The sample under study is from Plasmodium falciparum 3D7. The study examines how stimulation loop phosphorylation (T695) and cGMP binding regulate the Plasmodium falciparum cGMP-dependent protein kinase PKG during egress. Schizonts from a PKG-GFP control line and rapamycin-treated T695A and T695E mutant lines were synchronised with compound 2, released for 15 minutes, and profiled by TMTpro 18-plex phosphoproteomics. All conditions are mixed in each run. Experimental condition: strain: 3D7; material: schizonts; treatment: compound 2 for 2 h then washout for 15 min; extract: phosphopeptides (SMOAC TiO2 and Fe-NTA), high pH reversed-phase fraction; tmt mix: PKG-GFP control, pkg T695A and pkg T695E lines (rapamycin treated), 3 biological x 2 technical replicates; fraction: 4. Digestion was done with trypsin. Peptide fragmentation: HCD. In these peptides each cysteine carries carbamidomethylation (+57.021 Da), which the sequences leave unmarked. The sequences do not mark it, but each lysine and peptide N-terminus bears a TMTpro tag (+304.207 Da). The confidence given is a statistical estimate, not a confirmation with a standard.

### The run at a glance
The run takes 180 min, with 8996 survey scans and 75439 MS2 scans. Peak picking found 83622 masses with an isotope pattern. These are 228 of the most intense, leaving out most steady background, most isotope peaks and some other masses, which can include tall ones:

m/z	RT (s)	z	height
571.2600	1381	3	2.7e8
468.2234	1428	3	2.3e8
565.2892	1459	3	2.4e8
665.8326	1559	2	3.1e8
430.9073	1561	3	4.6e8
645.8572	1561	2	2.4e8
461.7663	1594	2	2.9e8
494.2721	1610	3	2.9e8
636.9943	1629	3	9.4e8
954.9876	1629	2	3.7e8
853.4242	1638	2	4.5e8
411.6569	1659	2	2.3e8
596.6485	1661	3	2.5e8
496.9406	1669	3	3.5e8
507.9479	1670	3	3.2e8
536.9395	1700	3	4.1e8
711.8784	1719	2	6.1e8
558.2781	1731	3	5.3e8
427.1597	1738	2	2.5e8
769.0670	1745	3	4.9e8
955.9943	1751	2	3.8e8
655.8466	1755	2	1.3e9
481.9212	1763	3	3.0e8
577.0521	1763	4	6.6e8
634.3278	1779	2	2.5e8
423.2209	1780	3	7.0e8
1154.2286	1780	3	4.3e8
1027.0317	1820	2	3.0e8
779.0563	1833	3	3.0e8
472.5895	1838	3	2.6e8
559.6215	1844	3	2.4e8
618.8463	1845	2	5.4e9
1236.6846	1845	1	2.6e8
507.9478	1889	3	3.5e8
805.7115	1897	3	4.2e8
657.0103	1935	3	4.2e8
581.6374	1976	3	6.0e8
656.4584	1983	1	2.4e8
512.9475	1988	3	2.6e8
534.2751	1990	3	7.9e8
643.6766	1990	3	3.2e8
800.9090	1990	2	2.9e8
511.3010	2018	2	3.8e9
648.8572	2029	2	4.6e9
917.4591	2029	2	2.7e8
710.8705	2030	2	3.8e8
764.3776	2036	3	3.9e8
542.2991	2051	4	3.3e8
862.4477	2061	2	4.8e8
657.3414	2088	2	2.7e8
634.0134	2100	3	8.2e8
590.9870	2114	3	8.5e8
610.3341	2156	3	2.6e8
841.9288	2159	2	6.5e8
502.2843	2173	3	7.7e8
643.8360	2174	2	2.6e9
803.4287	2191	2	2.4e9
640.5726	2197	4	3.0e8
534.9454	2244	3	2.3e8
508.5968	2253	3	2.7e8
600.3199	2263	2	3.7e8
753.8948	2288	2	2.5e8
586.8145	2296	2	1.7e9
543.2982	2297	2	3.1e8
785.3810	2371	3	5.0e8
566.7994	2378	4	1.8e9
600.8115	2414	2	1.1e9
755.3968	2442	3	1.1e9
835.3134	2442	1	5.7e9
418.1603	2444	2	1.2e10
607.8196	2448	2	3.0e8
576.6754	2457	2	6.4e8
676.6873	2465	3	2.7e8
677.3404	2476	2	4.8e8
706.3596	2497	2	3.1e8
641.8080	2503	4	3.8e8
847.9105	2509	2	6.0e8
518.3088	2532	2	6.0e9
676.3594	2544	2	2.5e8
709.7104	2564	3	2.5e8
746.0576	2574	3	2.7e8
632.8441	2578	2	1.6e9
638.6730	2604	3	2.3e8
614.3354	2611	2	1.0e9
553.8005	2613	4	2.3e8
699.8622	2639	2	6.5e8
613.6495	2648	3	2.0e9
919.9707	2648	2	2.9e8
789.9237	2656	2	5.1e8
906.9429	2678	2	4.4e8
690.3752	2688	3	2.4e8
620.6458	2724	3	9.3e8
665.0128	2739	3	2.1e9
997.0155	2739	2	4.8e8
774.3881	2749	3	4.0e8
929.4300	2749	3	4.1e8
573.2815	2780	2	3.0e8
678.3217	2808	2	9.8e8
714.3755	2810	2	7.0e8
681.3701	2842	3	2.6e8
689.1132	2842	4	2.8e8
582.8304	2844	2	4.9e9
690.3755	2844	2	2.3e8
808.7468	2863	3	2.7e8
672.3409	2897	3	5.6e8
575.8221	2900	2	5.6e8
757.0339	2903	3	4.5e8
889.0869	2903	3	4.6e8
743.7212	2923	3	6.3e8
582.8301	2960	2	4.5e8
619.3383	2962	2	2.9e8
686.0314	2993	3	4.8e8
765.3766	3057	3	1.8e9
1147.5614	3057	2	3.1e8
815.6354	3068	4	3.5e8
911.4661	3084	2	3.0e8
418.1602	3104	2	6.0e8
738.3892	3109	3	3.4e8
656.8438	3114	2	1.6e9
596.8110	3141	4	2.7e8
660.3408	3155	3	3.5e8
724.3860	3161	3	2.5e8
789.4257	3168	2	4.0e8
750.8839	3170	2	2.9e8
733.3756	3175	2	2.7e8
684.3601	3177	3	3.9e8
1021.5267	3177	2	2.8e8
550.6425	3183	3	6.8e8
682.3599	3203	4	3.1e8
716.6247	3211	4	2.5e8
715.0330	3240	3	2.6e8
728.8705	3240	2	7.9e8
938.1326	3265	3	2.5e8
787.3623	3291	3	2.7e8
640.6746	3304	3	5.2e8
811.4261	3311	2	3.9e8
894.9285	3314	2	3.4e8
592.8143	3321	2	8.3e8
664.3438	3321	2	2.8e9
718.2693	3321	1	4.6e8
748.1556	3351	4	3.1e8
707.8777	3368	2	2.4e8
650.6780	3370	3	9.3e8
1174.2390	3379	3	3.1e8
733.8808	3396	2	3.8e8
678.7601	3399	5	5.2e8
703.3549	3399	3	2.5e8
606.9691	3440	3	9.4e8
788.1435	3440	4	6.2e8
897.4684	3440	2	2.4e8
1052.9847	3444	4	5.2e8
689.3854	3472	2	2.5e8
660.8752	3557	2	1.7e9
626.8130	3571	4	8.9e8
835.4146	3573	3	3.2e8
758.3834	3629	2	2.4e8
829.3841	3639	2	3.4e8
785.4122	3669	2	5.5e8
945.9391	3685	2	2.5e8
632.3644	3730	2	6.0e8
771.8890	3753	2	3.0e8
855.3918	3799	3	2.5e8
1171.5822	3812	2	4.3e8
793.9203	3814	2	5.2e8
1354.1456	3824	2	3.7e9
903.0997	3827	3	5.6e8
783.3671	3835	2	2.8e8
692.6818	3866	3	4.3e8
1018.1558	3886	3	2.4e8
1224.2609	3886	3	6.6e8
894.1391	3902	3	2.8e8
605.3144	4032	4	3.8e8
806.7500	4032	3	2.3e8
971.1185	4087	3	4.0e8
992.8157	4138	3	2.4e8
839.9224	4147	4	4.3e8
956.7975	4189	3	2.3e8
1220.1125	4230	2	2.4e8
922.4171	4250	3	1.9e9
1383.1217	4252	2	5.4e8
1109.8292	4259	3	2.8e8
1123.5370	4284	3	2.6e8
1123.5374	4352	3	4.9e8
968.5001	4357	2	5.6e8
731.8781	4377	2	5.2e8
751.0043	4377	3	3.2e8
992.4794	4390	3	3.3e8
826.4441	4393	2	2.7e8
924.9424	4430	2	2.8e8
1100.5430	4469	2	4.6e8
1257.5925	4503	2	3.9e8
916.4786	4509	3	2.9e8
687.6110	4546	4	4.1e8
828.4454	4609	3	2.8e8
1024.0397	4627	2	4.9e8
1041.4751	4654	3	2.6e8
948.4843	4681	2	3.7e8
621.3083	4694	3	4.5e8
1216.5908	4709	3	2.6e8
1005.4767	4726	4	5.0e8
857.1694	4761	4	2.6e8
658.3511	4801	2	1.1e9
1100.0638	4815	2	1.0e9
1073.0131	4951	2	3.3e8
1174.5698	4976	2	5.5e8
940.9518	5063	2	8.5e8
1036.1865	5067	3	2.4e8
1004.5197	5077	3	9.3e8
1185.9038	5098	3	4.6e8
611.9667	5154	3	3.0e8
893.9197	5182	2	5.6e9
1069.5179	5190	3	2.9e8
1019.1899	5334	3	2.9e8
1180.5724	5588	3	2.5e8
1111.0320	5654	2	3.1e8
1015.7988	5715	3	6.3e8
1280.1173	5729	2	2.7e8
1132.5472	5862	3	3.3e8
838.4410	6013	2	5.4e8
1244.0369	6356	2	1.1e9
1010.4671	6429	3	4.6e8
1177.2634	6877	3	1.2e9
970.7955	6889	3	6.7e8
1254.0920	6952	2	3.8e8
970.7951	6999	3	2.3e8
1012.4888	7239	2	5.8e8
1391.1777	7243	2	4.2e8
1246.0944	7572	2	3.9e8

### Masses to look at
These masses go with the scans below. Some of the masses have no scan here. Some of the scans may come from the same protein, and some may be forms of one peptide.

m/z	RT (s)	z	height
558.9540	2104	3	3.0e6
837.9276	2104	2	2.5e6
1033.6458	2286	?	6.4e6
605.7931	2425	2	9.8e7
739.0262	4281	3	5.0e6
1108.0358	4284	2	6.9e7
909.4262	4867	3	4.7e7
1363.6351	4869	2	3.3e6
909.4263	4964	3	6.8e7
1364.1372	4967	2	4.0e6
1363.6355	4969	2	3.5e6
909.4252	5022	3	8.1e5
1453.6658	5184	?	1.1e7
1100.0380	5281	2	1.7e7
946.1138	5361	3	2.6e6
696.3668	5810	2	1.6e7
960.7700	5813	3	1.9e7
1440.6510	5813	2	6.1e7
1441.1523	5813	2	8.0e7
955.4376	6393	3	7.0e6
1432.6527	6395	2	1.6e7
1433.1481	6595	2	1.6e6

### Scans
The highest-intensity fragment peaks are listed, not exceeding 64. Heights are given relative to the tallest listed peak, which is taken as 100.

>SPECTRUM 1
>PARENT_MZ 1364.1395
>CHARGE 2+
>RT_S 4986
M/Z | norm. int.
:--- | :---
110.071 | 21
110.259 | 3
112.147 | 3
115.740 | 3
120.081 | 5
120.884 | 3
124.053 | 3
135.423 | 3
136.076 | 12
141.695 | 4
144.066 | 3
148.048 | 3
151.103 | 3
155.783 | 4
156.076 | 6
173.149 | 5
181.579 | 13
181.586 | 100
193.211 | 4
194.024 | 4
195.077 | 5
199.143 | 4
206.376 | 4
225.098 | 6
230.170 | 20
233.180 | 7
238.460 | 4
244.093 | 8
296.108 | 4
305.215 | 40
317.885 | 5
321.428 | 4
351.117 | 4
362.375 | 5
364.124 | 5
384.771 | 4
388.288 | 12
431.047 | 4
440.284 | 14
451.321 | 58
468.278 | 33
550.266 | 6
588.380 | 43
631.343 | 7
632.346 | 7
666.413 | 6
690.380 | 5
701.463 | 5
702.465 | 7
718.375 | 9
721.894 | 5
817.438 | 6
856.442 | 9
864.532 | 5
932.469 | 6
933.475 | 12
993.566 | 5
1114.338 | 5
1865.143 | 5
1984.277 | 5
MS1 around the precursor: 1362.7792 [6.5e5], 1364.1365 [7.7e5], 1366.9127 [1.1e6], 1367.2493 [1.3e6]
Peak assignments:
ion	m/z
y1	451.321
y2	588.380
y3	701.463
y4	864.532
y5	993.566
b1	468.278
b2	631.343
b3	718.375
b4	817.438
b5	932.469
a1	440.284
a3	690.380
imm. H	110.071
imm. Y	136.076
intact tag	305.215
b2 13C	632.346
y3 13C	702.465
b5 13C	933.475
Peptide matches:
  YYSVDY(+79.97)SNENNEYIHK via the M+1 peak	moderate
  YYSVDYS(+79.97)NENNEYIHK via the M+1 peak	very low

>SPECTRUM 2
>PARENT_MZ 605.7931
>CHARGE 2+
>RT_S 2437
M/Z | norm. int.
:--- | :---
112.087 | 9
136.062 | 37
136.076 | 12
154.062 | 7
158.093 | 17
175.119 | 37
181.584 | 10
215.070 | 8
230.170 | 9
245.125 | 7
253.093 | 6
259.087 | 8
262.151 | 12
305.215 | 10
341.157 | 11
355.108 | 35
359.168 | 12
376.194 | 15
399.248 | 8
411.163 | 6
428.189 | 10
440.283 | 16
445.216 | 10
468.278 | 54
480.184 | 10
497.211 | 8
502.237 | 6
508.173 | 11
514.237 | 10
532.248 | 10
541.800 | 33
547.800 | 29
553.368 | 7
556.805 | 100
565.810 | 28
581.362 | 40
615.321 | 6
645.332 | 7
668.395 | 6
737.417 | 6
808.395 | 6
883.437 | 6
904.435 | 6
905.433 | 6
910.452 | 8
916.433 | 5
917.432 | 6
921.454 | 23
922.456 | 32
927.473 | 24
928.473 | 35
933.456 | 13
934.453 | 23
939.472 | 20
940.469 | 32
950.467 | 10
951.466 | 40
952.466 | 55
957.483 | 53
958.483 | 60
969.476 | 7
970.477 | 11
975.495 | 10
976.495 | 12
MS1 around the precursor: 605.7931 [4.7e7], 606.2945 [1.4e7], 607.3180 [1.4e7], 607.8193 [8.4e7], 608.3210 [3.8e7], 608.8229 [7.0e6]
Peak assignments:
ion	m/z
y1	175.119
y2	262.151
y3	376.194
b1	468.278
b2	581.362
b3	668.395
y1-NH3	158.093
y2-NH3	245.125
y3-NH3	359.168
y4-H3PO4	445.216
y5-H3PO4	532.248
y6-H3PO4	645.332
b4-H3PO4	737.417
a1	440.283
a2	553.368
precursor-H3PO4 2+	556.805
imm. R-NH3	112.087
imm. Y	136.076
intact tag	305.215
Peptide matches:
  YLSS(+79.97)NSR	high

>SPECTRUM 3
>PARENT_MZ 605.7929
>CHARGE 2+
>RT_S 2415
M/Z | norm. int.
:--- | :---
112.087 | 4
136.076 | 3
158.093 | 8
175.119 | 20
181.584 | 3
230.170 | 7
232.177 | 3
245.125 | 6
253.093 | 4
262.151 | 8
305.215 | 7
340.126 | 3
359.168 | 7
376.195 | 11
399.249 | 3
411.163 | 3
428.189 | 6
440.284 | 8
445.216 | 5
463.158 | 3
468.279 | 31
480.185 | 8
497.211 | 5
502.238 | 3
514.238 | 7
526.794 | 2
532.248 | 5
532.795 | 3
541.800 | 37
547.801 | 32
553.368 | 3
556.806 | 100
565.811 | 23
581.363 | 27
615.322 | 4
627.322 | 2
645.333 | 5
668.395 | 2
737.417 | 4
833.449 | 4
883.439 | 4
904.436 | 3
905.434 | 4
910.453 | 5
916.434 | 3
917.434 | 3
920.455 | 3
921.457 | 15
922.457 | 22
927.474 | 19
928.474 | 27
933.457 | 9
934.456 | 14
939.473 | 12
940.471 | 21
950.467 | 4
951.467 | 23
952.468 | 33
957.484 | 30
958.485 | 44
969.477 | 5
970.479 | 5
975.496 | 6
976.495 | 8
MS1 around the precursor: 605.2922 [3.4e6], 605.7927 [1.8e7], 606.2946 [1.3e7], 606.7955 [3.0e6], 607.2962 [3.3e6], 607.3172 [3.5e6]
Same precursor as scan 2 and at about the same time. Recurring here: that scan's b1, b2, b3, y1, y2 and y3.
Peak assignments:
ion	m/z
y1	175.119
y2	262.151
y3	376.195
b1	468.279
b2	581.363
b3	668.395
y1-NH3	158.093
y2-NH3	245.125
y3-NH3	359.168
y4-H3PO4	445.216
y5-H3PO4	532.248
y6-H3PO4	645.333
b4-H3PO4	737.417
a1	440.284
a2	553.368
precursor-H3PO4 2+	556.806
imm. R-NH3	112.087
imm. Y	136.076
intact tag	305.215
Peptide matches:
  YLSS(+79.97)NSR	very high

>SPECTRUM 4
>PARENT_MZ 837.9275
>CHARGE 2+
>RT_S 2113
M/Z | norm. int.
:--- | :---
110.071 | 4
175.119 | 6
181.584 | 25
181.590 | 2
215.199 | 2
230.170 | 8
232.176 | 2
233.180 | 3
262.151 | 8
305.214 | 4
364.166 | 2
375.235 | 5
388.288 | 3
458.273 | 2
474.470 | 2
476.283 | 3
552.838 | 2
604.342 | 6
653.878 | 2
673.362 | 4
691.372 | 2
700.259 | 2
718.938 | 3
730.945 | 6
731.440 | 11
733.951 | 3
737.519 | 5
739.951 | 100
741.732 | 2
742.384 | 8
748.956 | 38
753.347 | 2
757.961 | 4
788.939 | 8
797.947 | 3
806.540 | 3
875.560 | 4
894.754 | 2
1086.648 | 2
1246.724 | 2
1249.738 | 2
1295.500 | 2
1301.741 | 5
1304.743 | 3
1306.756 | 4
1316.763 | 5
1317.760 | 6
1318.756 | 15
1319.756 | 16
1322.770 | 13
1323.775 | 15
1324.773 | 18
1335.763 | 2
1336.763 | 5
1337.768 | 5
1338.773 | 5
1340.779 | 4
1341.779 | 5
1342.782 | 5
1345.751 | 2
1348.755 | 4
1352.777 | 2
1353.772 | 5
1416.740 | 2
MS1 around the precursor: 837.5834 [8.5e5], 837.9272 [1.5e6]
Peak assignments:
ion	m/z
y1	175.119
y2	262.151
y3	375.235
y4	476.283
y5	604.342
b1	737.519
y4-H2O	458.273
y6-H3PO4	673.362
b2-H3PO4	806.540
precursor-H3PO4 2+	788.939
intact tag	305.214
Peptide matches:
  KS(+79.97)S(+79.97)QTISR	high

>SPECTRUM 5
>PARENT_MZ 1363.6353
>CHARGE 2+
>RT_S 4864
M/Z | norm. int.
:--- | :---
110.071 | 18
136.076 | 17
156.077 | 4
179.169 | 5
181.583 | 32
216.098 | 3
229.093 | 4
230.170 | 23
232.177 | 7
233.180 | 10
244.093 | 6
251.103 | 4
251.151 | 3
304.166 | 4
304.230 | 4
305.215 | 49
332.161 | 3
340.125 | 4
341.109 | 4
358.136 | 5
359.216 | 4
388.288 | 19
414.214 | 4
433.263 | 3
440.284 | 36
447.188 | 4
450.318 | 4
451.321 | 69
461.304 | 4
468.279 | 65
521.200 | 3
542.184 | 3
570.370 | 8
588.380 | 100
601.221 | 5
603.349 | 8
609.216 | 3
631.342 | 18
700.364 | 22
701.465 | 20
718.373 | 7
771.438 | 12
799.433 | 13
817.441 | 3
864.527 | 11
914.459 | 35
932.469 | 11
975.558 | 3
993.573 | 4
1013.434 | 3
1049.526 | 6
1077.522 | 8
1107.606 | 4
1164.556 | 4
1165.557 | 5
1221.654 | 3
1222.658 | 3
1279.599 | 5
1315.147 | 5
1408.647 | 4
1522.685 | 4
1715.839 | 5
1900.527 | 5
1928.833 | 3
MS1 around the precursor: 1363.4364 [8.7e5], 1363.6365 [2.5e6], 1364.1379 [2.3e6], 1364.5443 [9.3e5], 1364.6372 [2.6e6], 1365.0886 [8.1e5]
Peak assignments:
ion	m/z
y1	451.321
y2	588.380
y3	701.465
y4	864.527
y5	993.573
y6	1107.606
y7	1221.654
b1	468.279
b2	631.342
b3	718.373
b4	817.441
b5	932.469
y2-H2O	570.370
y5-H2O	975.558
b3-H2O	700.364
b4-H2O	799.433
b5-H2O	914.459
b6-H2O	1077.522
b7-H3PO4	1164.556
a1	440.284
a2	603.349
internal NE-CO	216.098
internal NN	229.093
internal NE	244.093
internal YS	251.103
internal IH	251.151
internal NEN-H2O	340.125
internal NEN	358.136
internal YIH	414.214
internal NNEY	521.200
imm. H	110.071
imm. Y	136.076
intact tag	305.215
b7-H3PO4 13C	1165.557
y7 13C	1222.658
Peptide matches:
  YYSVDYS(+79.97)NENNEYIHK	low
  YYS(+79.97)VDYSNENNEYIHK	very low

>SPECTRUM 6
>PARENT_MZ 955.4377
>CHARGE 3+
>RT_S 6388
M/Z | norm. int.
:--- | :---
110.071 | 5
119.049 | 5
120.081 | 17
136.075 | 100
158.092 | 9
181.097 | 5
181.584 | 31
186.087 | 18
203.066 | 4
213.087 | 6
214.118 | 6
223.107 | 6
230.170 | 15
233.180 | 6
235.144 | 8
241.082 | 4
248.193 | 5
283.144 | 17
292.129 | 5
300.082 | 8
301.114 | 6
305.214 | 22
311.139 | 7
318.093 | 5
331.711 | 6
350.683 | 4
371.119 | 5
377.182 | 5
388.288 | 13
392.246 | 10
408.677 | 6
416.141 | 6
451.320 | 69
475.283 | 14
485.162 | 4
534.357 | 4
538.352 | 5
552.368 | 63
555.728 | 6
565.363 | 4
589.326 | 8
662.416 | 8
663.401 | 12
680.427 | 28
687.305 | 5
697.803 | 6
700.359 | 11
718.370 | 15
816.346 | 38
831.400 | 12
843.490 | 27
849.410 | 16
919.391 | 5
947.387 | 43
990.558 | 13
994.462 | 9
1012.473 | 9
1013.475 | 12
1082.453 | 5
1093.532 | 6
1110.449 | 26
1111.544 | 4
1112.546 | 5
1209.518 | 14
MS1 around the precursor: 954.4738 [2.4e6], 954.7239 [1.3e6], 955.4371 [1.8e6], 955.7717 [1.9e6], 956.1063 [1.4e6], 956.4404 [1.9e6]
Peak assignments:
ion	m/z
y1	451.320
y2	552.368
y3	680.427
y4	843.490
y5	990.558
b1	392.246
b3	687.305
b4	816.346
b5	947.387
b6	1110.449
b7	1209.518
y2-H2O	534.357
y3-H2O	662.416
y3-NH3	663.401
y3-H2O 2+	331.711
b2-H3PO4	475.283
b3-H3PO4	589.326
b4-H3PO4	718.370
b5-H3PO4	849.410
b6-H3PO4	1012.473
b7-H3PO4	1111.544
a5	919.391
a6	1082.453
internal NA-CO	158.092
internal NA	186.087
internal DS	203.066
internal VN	214.118
internal YF-CO	283.144
internal YQ	292.129
internal DDS-H2O	300.082
internal NAD	301.114
internal YF	311.139
internal DDS	318.093
internal YVN	377.182
internal NADD	416.141
imm. F	120.081
imm. Y	136.075
intact tag	305.214
b7-H3PO4 13C	1112.546
Peptide matches:
  ST(+79.97)NEMYVNADDSYFYQTK	high
  S(+79.97)TNEMYVNADDSYFYQTK	very low

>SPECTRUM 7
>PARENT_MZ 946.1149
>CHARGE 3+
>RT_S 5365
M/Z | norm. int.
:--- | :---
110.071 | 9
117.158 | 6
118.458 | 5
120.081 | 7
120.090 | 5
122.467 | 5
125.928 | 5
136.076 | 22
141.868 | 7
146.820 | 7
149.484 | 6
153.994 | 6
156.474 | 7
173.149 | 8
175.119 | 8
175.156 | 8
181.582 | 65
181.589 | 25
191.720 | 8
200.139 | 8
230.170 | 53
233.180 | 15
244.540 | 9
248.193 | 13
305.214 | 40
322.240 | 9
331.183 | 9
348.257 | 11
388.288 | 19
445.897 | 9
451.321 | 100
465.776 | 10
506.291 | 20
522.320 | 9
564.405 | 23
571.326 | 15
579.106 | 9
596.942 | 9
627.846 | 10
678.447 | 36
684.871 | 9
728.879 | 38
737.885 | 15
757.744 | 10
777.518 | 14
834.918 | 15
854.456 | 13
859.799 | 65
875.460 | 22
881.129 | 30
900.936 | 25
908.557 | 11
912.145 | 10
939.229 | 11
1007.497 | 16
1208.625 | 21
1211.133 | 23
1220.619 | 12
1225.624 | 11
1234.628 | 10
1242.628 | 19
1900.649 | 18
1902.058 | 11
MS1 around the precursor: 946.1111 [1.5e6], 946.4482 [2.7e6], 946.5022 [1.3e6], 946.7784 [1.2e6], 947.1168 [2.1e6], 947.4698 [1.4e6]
Peak assignments:
ion	m/z
y1	451.321
y2	564.405
y3	678.447
y4	777.518
y5	908.557
b2	506.291
intact tag	305.214
Peptide matches:
  SNIS(+79.97)RNIS(+79.97)NSDM(+15.99)EMVNLK	very low
  SNISRNIS(+79.97)NS(+79.97)DM(+15.99)EMVNLK	very low
  SNIS(+79.97)RNISNS(+79.97)DM(+15.99)EMVNLK	very low

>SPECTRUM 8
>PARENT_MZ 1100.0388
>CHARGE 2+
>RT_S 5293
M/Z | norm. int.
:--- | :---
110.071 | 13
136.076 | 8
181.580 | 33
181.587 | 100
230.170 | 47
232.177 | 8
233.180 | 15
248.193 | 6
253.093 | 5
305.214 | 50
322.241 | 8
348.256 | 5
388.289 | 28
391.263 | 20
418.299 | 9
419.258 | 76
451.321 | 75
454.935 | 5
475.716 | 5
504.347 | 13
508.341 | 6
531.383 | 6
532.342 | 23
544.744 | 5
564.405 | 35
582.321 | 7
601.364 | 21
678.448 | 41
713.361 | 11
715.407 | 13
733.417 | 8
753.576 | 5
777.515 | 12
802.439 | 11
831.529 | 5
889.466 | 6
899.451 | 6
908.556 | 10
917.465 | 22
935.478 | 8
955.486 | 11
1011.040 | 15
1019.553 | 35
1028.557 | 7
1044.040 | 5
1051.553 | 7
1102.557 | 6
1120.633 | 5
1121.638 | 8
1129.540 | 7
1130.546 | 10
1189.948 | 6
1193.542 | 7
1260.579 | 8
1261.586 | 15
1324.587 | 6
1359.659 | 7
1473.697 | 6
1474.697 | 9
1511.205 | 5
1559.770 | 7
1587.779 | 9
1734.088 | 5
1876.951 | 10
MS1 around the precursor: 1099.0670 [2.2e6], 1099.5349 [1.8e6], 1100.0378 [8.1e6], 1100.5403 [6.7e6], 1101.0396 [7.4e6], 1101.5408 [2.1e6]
Peak assignments:
ion	m/z
y1	451.321
y2	564.405
y3	678.448
y4	777.515
y5	908.556
b1	419.258
b2	532.342
b4	733.417
y7-CH4SO	1120.633
b3-H2O	601.364
b4-H2O	715.407
b5-H3PO4	802.439
b6-H3PO4	917.465
b8-H3PO4	1193.542
b9-H3PO4	1324.587
a1	391.263
a2	504.347
intact tag	305.214
Peptide matches:
  NISNS(+79.97)DM(+15.99)EMVNLK	moderate
  NIS(+79.97)NSDM(+15.99)EMVNLK	very low

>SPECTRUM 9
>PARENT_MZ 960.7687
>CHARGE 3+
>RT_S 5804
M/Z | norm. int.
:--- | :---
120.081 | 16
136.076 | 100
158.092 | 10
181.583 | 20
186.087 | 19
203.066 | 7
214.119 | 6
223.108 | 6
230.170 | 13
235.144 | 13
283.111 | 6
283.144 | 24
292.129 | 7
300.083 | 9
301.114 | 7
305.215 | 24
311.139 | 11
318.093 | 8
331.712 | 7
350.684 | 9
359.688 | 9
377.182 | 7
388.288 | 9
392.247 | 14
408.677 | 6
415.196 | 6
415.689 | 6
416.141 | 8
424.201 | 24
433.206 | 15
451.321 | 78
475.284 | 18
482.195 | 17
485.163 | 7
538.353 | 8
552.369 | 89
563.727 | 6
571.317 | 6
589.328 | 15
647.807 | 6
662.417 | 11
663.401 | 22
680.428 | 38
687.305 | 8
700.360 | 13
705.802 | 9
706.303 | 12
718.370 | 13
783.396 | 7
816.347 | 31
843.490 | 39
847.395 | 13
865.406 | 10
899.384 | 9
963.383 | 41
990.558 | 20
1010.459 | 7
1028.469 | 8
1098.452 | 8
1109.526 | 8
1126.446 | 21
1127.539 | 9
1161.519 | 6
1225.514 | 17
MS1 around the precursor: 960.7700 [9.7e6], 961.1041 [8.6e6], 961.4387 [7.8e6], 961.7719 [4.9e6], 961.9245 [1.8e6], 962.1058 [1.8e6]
Relative to scan 6, the neutral mass is about 15.99 Da heavier. Recurring here: that scan's b1, b3, b4, y1, y2, y3, y4 and y5. Moved by the same mass: that scan's b5 to 963.383, b6 to 1126.446, b7 to 1225.514.
Peak assignments:
ion	m/z
y1	451.321
y2	552.369
y3	680.428
y4	843.490
y5	990.558
b1	392.247
b3	687.305
b4	816.347
b5	963.383
b6	1126.446
b7	1225.514
y3-H2O	662.417
y3-NH3	663.401
y3-H2O 2+	331.712
b2-H3PO4	475.284
b3-H3PO4	589.328
b4-H3PO4	718.370
b5-H3PO4	865.406
b5-CH4SO	899.384
b6-H3PO4	1028.469
b7-H3PO4	1127.539
b7-CH4SO	1161.519
a6	1098.452
internal NA-CO	158.092
internal NA	186.087
internal DS	203.066
internal VN	214.119
internal YF-CO	283.144
internal YQ	292.129
internal DDS-H2O	300.083
internal NAD	301.114
internal YF	311.139
internal DDS	318.093
internal YVN	377.182
internal NADD	416.141
imm. F	120.081
imm. Y	136.076
intact tag	305.215
Peptide matches:
  ST(+79.97)NEM(+15.99)YVNADDSYFYQTK	high
  S(+79.97)TNEM(+15.99)YVNADDSYFYQTK	very low

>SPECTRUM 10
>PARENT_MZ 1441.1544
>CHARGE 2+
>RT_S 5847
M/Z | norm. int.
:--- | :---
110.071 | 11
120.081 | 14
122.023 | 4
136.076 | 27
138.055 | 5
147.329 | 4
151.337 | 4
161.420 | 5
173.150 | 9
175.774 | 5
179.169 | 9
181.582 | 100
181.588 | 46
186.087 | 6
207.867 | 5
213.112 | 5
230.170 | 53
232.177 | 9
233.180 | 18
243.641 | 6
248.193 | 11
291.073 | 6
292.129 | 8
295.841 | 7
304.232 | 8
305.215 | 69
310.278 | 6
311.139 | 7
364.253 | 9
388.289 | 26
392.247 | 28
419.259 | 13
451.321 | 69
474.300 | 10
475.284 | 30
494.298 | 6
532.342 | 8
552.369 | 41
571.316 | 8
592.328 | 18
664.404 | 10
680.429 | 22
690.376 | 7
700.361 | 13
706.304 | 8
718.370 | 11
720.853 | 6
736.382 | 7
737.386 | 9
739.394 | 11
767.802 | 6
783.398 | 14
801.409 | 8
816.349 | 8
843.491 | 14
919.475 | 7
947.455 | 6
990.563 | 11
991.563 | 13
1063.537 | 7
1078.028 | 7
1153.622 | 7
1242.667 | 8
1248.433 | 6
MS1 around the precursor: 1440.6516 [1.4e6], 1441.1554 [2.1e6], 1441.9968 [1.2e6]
Peak assignments:
ion	m/z
y1	451.321
y2	552.369
y3	680.429
y4	843.491
y5	990.563
y6	1153.622
b1	392.247
b4	816.349
b2-H3PO4	475.284
b4-H3PO4	718.370
a1	364.253
imm. F	120.081
imm. Y	136.076
intact tag	305.215
y5 13C	991.563
Peptide matches:
  ST(+79.97)NEM(+15.99)YVNADDSYFYQTK via the M+1 peak	moderate
  S(+79.97)TNEM(+15.99)YVNADDSYFYQTK via the M+1 peak	very low
  STNEM(+15.99)Y(+79.97)VNADDSYFYQTK via the M+1 peak	very low
  STNEM(+15.99)YVNADDS(+79.97)YFYQTK via the M+1 peak	very low

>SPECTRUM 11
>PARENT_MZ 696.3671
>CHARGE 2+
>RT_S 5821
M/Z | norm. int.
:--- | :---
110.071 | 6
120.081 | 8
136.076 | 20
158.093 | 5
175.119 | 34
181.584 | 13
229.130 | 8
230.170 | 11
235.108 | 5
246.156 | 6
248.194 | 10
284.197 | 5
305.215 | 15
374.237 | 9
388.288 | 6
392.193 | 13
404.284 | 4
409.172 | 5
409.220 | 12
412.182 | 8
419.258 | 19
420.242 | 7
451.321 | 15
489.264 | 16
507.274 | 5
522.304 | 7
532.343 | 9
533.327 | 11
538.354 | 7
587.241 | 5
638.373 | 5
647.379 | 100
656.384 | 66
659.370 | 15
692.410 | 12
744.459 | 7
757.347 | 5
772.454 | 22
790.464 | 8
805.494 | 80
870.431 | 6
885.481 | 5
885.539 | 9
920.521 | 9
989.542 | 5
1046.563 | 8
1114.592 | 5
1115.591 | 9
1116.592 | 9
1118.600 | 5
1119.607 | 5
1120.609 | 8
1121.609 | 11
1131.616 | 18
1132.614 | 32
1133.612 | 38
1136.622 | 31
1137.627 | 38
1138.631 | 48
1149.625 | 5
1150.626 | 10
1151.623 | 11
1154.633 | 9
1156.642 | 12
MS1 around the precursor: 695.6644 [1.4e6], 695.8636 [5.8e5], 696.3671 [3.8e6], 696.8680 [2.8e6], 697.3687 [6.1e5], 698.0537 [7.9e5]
Peak assignments:
ion	m/z
y1	175.119
y2	246.156
y3	409.220
y4	522.304
y6	692.410
y7	805.494
y8	920.521
b2	587.241
b4	757.347
b5	870.431
y1-NH3	158.093
y2-NH3	229.130
y3-NH3	392.193
b2-H3PO4	489.264
b4-H3PO4	659.370
b5-H3PO4	772.454
b6-H3PO4	885.539
precursor-H3PO4 2+	647.379
internal LGL	284.197
imm. Y	136.076
intact tag	305.215
Peptide matches:
  S(+79.97)DLGLIYAR	very high

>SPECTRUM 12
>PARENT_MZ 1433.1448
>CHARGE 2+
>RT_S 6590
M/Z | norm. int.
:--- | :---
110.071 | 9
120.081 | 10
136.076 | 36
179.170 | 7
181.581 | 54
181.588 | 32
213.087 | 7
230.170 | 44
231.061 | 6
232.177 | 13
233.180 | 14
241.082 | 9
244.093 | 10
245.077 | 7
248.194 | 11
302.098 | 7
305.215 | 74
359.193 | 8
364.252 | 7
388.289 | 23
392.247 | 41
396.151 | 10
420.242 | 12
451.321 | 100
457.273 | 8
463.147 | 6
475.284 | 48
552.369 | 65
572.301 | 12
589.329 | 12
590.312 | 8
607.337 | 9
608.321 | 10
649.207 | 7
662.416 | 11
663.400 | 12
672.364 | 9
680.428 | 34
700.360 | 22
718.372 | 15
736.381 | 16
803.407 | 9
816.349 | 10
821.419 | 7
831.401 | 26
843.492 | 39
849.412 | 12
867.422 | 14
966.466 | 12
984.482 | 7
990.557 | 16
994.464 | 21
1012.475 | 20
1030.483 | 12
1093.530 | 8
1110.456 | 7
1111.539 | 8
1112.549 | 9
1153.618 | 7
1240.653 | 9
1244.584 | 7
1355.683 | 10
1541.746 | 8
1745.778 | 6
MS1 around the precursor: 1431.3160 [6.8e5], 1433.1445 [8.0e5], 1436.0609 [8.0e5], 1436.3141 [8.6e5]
Peak assignments:
ion	m/z
y1	451.321
y2	552.369
y3	680.428
y4	843.492
y5	990.557
y6	1153.618
y7	1240.653
y8	1355.683
y10	1541.746
b1	392.247
b4	816.349
b6	1110.456
y3-H2O	662.416
y3-NH3	663.400
b2-H3PO4	475.284
b3-H3PO4	589.329
b4-H3PO4	718.372
b5-H3PO4	849.412
b6-H3PO4	1012.475
b7-H3PO4	1111.539
a1	364.252
internal DD	231.061
internal NE	244.093
internal ADD	302.098
imm. F	120.081
imm. Y	136.076
intact tag	305.215
b7-H3PO4 13C	1112.549
Peptide matches:
  ST(+79.97)NEMYVNADDSYFYQTK via the M+1 peak	moderate
  S(+79.97)TNEMYVNADDSYFYQTK via the M+1 peak	very low
  STNEMY(+79.97)VN(+0.98)ADDSYFYQTK	very low

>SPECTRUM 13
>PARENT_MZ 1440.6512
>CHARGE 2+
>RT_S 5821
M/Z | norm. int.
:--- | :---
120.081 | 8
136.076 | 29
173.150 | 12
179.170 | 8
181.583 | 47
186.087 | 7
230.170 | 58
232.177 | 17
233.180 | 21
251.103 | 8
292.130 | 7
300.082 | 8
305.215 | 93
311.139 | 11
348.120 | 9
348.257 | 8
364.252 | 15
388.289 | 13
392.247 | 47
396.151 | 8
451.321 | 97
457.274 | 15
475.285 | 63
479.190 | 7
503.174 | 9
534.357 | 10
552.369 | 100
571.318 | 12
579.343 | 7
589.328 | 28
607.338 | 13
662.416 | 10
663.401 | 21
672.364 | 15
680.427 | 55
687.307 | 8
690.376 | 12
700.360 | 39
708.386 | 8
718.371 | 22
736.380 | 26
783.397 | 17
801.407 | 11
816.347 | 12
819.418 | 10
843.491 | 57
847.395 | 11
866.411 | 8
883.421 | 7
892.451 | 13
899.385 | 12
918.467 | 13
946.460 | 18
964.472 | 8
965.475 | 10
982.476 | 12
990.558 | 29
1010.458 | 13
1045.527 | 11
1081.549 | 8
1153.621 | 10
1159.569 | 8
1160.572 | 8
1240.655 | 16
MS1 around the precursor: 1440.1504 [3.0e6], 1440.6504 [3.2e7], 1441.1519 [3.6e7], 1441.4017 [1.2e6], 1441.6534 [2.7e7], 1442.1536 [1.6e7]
The same neutral mass as scan 9, at another charge and at about the same time. Shared peaks include scan 9's b1, b3, b4, y1, y2, y3, y4 and y5.
Peak assignments:
ion	m/z
y1	451.321
y2	552.369
y3	680.427
y4	843.491
y5	990.558
y6	1153.621
y7	1240.655
b1	392.247
b3	687.307
b4	816.347
y2-H2O	534.357
y3-H2O	662.416
y3-NH3	663.401
b2-H3PO4	475.285
b3-H3PO4	589.328
b4-H3PO4	718.371
b5-CH4SO	899.385
a1	364.252
internal NA	186.087
internal SY	251.103
internal YQ	292.130
internal YF	311.139
imm. F	120.081
imm. Y	136.076
intact tag	305.215
Peptide matches:
  ST(+79.97)NEM(+15.99)YVNADDSYFYQTK	moderate
  S(+79.97)TNEM(+15.99)YVNADDSYFYQTK	very low
  STNEM(+15.99)Y(+79.97)VNADDSYFYQTK	very low

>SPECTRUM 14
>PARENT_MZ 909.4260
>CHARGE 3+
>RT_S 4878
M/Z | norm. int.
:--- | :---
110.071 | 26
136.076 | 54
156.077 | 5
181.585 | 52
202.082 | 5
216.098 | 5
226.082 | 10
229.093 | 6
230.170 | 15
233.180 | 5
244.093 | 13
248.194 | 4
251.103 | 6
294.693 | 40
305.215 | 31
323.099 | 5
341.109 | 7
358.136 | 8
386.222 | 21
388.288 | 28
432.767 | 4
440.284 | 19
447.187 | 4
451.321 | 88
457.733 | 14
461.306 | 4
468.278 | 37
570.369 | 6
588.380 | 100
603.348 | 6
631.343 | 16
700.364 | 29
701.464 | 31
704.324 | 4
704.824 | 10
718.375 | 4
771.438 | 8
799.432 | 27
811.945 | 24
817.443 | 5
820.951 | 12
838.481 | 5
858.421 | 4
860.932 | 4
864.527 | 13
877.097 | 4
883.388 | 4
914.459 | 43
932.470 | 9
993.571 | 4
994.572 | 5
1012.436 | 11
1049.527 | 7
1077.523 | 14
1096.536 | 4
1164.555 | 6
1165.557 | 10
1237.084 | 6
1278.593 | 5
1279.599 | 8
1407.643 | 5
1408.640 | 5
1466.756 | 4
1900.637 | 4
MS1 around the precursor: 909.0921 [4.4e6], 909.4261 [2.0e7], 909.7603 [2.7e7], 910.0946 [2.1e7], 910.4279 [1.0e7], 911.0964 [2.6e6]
Peak assignments:
ion	m/z
y1	451.321
y2	588.380
y2 2+	294.693
y3	701.464
y4	864.527
y4 2+	432.767
y5	993.571
b1	468.278
b2	631.343
b5	1012.436
y2-H2O	570.369
b3-H3PO4	700.364
b4-H3PO4	799.432
b5-H3PO4	914.459
b6-H3PO4	1077.523
b7-H3PO4	1164.555
b8-H3PO4	1278.593
b9-H3PO4	1407.643
a1	440.284
a2	603.348
internal SN	202.082
internal NE-CO	216.098
internal NE-H2O	226.082
internal NN	229.093
internal NE	244.093
internal YS	251.103
internal NEN	358.136
imm. H	110.071
imm. Y	136.076
intact tag	305.215
y5 13C	994.572
b9-H3PO4 13C	1408.640
Peptide matches:
  YYS(+79.97)VDYSNENNEYIHK	very high

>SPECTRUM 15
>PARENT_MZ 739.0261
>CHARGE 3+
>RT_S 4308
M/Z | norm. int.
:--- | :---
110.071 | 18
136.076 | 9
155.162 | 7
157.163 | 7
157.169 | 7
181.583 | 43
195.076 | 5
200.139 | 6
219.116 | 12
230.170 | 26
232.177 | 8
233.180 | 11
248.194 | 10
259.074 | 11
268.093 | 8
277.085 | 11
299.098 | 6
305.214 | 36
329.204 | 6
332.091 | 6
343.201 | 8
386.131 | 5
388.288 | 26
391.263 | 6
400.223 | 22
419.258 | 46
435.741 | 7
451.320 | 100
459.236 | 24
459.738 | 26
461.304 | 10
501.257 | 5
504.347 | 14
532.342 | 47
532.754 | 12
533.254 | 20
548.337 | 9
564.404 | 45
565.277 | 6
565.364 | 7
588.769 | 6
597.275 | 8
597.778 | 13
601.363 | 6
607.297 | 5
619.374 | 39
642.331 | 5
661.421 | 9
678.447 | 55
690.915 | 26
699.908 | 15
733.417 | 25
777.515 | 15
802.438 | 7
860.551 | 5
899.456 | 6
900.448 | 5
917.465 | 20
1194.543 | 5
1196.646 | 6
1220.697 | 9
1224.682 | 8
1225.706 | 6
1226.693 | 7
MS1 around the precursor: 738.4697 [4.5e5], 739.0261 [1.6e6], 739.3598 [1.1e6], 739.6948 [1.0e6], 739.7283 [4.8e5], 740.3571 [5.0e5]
Peak assignments:
ion	m/z
y1	451.320
y2	564.404
y3	678.447
y4	777.515
b1	419.258
b2	532.342
b3	619.374
b4	733.417
y3-NH3	661.421
y5-CH4SO	860.551
b3-H2O	601.363
b5-H3PO4	802.438
b6-H3PO4	917.465
a1	391.263
a2	504.347
internal M(+15.99)E-H2O	259.074
internal M(+15.99)E	277.085
intact tag	305.214
Peptide matches:
  NISNS(+79.97)DM(+15.99)EM(+15.99)VNLK	very high

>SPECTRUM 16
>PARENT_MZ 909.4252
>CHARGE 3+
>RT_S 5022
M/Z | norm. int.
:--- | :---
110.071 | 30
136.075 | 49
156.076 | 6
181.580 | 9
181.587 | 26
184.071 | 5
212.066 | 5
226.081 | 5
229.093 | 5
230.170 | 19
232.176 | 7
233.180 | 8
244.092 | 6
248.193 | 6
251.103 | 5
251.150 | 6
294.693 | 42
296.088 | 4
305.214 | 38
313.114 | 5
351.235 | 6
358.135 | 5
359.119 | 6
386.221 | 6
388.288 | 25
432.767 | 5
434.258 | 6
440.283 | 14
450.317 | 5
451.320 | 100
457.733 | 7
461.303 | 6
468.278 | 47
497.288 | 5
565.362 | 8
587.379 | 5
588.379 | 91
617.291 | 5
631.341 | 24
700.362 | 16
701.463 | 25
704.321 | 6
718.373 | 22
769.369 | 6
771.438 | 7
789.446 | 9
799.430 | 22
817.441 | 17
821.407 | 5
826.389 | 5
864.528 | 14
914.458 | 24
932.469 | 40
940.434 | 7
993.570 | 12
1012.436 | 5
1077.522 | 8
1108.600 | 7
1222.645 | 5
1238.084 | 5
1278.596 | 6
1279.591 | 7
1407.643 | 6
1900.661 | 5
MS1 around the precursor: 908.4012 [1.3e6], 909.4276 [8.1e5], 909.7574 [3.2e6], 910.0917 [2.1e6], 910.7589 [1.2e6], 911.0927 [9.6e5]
Same precursor as scan 14, but 2 min later. A modification may sit on another residue here, which would move the fragments between the two sites. The peaks in common include scan 14's b2, y1, y2, y2 2+, y3, y4, y4 2+ and y5.
Peak assignments:
ion	m/z
y1	451.320
y2	588.379
y2 2+	294.693
y3	701.463
y3 2+	351.235
y4	864.528
y4 2+	432.767
y5	993.570
y5 2+	497.288
b1	468.278
b2	631.341
b3	718.373
b4	817.441
b5	932.469
b3-H2O	700.362
b4-H2O	799.430
b5-H2O	914.458
b6-H2O	1077.522
b8-H3PO4	1278.596
b9-H3PO4	1407.643
a1	440.283
a4	789.446
internal NE-H2O	226.081
internal NN	229.093
internal NE	244.092
internal YS	251.103
internal IH	251.150
internal NEN	358.135
imm. H	110.071
imm. Y	136.075
intact tag	305.214
b8-H3PO4 13C	1279.591
Peptide matches:
  YYSVDYS(+79.97)NENNEYIHK	high
  YYS(+79.97)VDYSNENNEYIHK	very low

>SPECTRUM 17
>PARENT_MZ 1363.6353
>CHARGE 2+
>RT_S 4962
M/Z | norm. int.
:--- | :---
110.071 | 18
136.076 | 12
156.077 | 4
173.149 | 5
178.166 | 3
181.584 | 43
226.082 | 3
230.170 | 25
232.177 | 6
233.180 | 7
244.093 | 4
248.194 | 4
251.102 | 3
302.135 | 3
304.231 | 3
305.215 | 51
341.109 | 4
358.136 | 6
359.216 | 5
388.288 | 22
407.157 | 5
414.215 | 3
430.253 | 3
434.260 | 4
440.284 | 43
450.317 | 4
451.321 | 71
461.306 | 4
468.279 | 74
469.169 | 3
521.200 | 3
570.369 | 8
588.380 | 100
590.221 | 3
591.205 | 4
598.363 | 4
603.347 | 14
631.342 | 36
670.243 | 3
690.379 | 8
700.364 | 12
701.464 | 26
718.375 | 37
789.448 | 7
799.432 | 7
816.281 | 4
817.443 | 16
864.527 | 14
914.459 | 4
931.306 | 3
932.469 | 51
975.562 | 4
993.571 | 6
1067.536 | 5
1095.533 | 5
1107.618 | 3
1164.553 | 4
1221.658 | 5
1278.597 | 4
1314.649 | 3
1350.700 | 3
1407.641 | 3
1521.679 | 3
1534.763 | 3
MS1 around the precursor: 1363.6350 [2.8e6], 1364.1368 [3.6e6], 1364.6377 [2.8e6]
Same neutral mass as scan 14, in a different charge state. A modification may sit on another residue here, which would move the fragments between the two sites. The peaks in common include scan 14's b1, b2, y1, y2, y3, y4 and y5.
Peak assignments:
ion	m/z
y1	451.321
y2	588.380
y3	701.464
y4	864.527
y5	993.571
y6	1107.618
y7	1221.658
y8	1350.700
b1	468.279
b2	631.342
b3	718.375
b4	817.443
b5	932.469
b6	1095.533
y2-H2O	570.369
y5-H2O	975.562
b3-H2O	700.364
b4-H2O	799.432
b5-H2O	914.459
b7-H3PO4	1164.553
b8-H3PO4	1278.597
b9-H3PO4	1407.641
b10-H3PO4	1521.679
a1	440.284
a2	603.347
a3	690.379
a4	789.448
a6	1067.536
precursor-H3PO4 2+	1314.649
internal NE-H2O	226.082
internal NE	244.093
internal YS	251.102
internal SVD	302.135
internal NEN	358.136
internal NEY	407.157
internal YIH	414.215
internal NNEY	521.200
imm. H	110.071
imm. Y	136.076
intact tag	305.215
Peptide matches:
  YYSVDYS(+79.97)NENNEYIHK	very high

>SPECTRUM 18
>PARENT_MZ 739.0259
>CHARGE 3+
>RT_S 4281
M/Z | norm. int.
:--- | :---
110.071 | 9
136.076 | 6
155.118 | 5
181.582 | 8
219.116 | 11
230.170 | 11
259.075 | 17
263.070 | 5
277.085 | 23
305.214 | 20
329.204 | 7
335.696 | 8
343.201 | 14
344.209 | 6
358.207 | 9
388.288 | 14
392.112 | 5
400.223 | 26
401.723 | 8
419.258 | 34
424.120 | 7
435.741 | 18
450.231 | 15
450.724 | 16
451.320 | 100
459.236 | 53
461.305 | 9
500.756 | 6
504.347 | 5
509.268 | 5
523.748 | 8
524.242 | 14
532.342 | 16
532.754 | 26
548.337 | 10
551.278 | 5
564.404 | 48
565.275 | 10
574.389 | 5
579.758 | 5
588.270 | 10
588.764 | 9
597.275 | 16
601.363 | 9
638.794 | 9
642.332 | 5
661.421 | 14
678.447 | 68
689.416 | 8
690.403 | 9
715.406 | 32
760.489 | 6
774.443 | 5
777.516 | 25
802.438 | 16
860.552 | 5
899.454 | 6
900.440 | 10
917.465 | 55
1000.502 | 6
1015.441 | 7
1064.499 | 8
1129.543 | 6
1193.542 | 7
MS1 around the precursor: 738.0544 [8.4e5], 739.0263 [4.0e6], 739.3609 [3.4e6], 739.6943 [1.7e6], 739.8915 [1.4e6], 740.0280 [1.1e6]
Same precursor as scan 15 and at about the same time. A modification may sit on another residue here, which would move the fragments between the two sites. Shared peaks include scan 15's b1, b2, y1, y2, y3 and y4.
Peak assignments:
ion	m/z
y1	451.320
y2	564.404
y3	678.447
y4	777.516
b1	419.258
b2	532.342
b6	1015.441
y3-NH3	661.421
y4-NH3	760.489
y5-CH4SO	860.552
b3-H3PO4	601.363
b4-H3PO4	715.406
b5-H3PO4	802.438
b6-H3PO4	917.465
b7-H3PO4	1064.499
b8-H3PO4	1193.542
a2	504.347
internal M(+15.99)E-H2O	259.075
internal DM(+15.99)	263.070
internal M(+15.99)E	277.085
internal DM(+15.99)E	392.112
internal M(+15.99)EM(+15.99)	424.120
intact tag	305.214
Peptide matches:
  NIS(+79.97)NSDM(+15.99)EM(+15.99)VNLK	high

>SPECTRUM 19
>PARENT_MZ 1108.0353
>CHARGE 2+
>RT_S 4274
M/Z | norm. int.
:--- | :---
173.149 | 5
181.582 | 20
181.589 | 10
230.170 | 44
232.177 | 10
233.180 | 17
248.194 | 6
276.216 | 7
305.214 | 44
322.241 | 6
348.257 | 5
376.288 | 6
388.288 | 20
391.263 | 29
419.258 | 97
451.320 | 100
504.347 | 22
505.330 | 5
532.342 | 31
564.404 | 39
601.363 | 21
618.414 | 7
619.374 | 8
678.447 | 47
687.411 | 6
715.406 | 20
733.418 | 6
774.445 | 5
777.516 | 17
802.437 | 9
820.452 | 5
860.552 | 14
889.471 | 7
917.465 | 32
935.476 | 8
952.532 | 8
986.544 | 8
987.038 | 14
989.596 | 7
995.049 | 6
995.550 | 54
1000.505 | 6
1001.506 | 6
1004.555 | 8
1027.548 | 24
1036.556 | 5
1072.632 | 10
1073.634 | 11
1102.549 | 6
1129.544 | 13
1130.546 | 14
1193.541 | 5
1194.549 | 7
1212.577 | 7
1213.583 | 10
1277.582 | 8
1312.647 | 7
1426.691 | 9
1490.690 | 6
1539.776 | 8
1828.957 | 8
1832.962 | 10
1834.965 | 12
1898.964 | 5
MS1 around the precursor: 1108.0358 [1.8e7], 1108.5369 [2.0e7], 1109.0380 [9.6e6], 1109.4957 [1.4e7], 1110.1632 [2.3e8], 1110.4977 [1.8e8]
Same neutral mass as scan 18, at another charge and at about the same time. A modification may sit on another residue here, which would move the fragments between the two sites. Recurring here: that scan's b1, b2, y1, y2, y3 and y4.
Peak assignments:
ion	m/z
y1	451.320
y2	564.404
y3	678.447
y4	777.516
b1	419.258
b2	532.342
b3	619.374
b4	733.418
y5-CH4SO	860.552
y6-CH4SO	989.596
b3-H2O	601.363
b4-H2O	715.406
b5-H3PO4	802.437
b6-H3PO4	917.465
b8-H3PO4	1193.541
a1	391.263
a2	504.347
intact tag	305.214
b8-H3PO4 13C	1194.549
Peptide matches:
  NISNS(+79.97)DM(+15.99)EM(+15.99)VNLK	very high

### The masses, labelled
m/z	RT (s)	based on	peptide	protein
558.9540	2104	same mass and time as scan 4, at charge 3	KS(+79.97)S(+79.97)QTISR	Protein CINCH (Q9U0K8)
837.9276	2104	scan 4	KS(+79.97)S(+79.97)QTISR	Protein CINCH (Q9U0K8)
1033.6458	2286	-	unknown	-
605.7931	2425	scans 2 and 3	YLSS(+79.97)NSR	Protein CINCH (Q9U0K8)
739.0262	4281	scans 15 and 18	NISNS(+79.97)DM(+15.99)EM(+15.99)VNLK	Protein CINCH (Q9U0K8)
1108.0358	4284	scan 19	NISNS(+79.97)DM(+15.99)EM(+15.99)VNLK	Protein CINCH (Q9U0K8)
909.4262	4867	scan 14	YYS(+79.97)VDYSNENNEYIHK	Protein CINCH (Q9U0K8)
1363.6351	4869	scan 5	YYSVDYS(+79.97)NENNEYIHK (site uncertain)	Protein CINCH (Q9U0K8)
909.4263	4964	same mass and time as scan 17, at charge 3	YYSVDYS(+79.97)NENNEYIHK	Protein CINCH (Q9U0K8)
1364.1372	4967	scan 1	YYSVDY(+79.97)SNENNEYIHK via the M+1 peak (site uncertain)	Protein CINCH (Q9U0K8)
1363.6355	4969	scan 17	YYSVDYS(+79.97)NENNEYIHK	Protein CINCH (Q9U0K8)
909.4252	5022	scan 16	YYSVDYS(+79.97)NENNEYIHK (site uncertain)	Protein CINCH (Q9U0K8)
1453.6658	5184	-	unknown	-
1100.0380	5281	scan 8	NISNS(+79.97)DM(+15.99)EMVNLK (site uncertain)	Protein CINCH (Q9U0K8)
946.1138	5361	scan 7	SNIS(+79.97)RNIS(+79.97)NSDM(+15.99)EMVNLK (site uncertain)	Protein CINCH (Q9U0K8)
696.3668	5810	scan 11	S(+79.97)DLGLIYAR	Protein CINCH (Q9U0K8)
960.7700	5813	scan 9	ST(+79.97)NEM(+15.99)YVNADDSYFYQTK (site uncertain)	Protein CINCH (Q9U0K8)
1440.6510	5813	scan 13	ST(+79.97)NEM(+15.99)YVNADDSYFYQTK (site uncertain)	Protein CINCH (Q9U0K8)
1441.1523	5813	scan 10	ST(+79.97)NEM(+15.99)YVNADDSYFYQTK via the M+1 peak (site uncertain)	Protein CINCH (Q9U0K8)
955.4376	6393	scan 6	ST(+79.97)NEMYVNADDSYFYQTK (site uncertain)	Protein CINCH (Q9U0K8)
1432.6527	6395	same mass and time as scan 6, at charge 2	ST(+79.97)NEMYVNADDSYFYQTK (site uncertain)	Protein CINCH (Q9U0K8)
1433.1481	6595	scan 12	ST(+79.97)NEMYVNADDSYFYQTK via the M+1 peak (modification uncertain)	Protein CINCH (Q9U0K8)

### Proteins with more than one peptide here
- Scans 1, 2, 3, 4, 5, 6, 7, 8, 9, 10, 11, 12, 13, 14, 15, 16, 17, 18 and 19: 7 peptides of Protein CINCH (PF3D7_0407800, Q9U0K8). These scans cover residues 1700-1717, 1764-1772, 1786-1801, 1848-1854, 1868-1885 and 1938-1945 of its 1960 residues.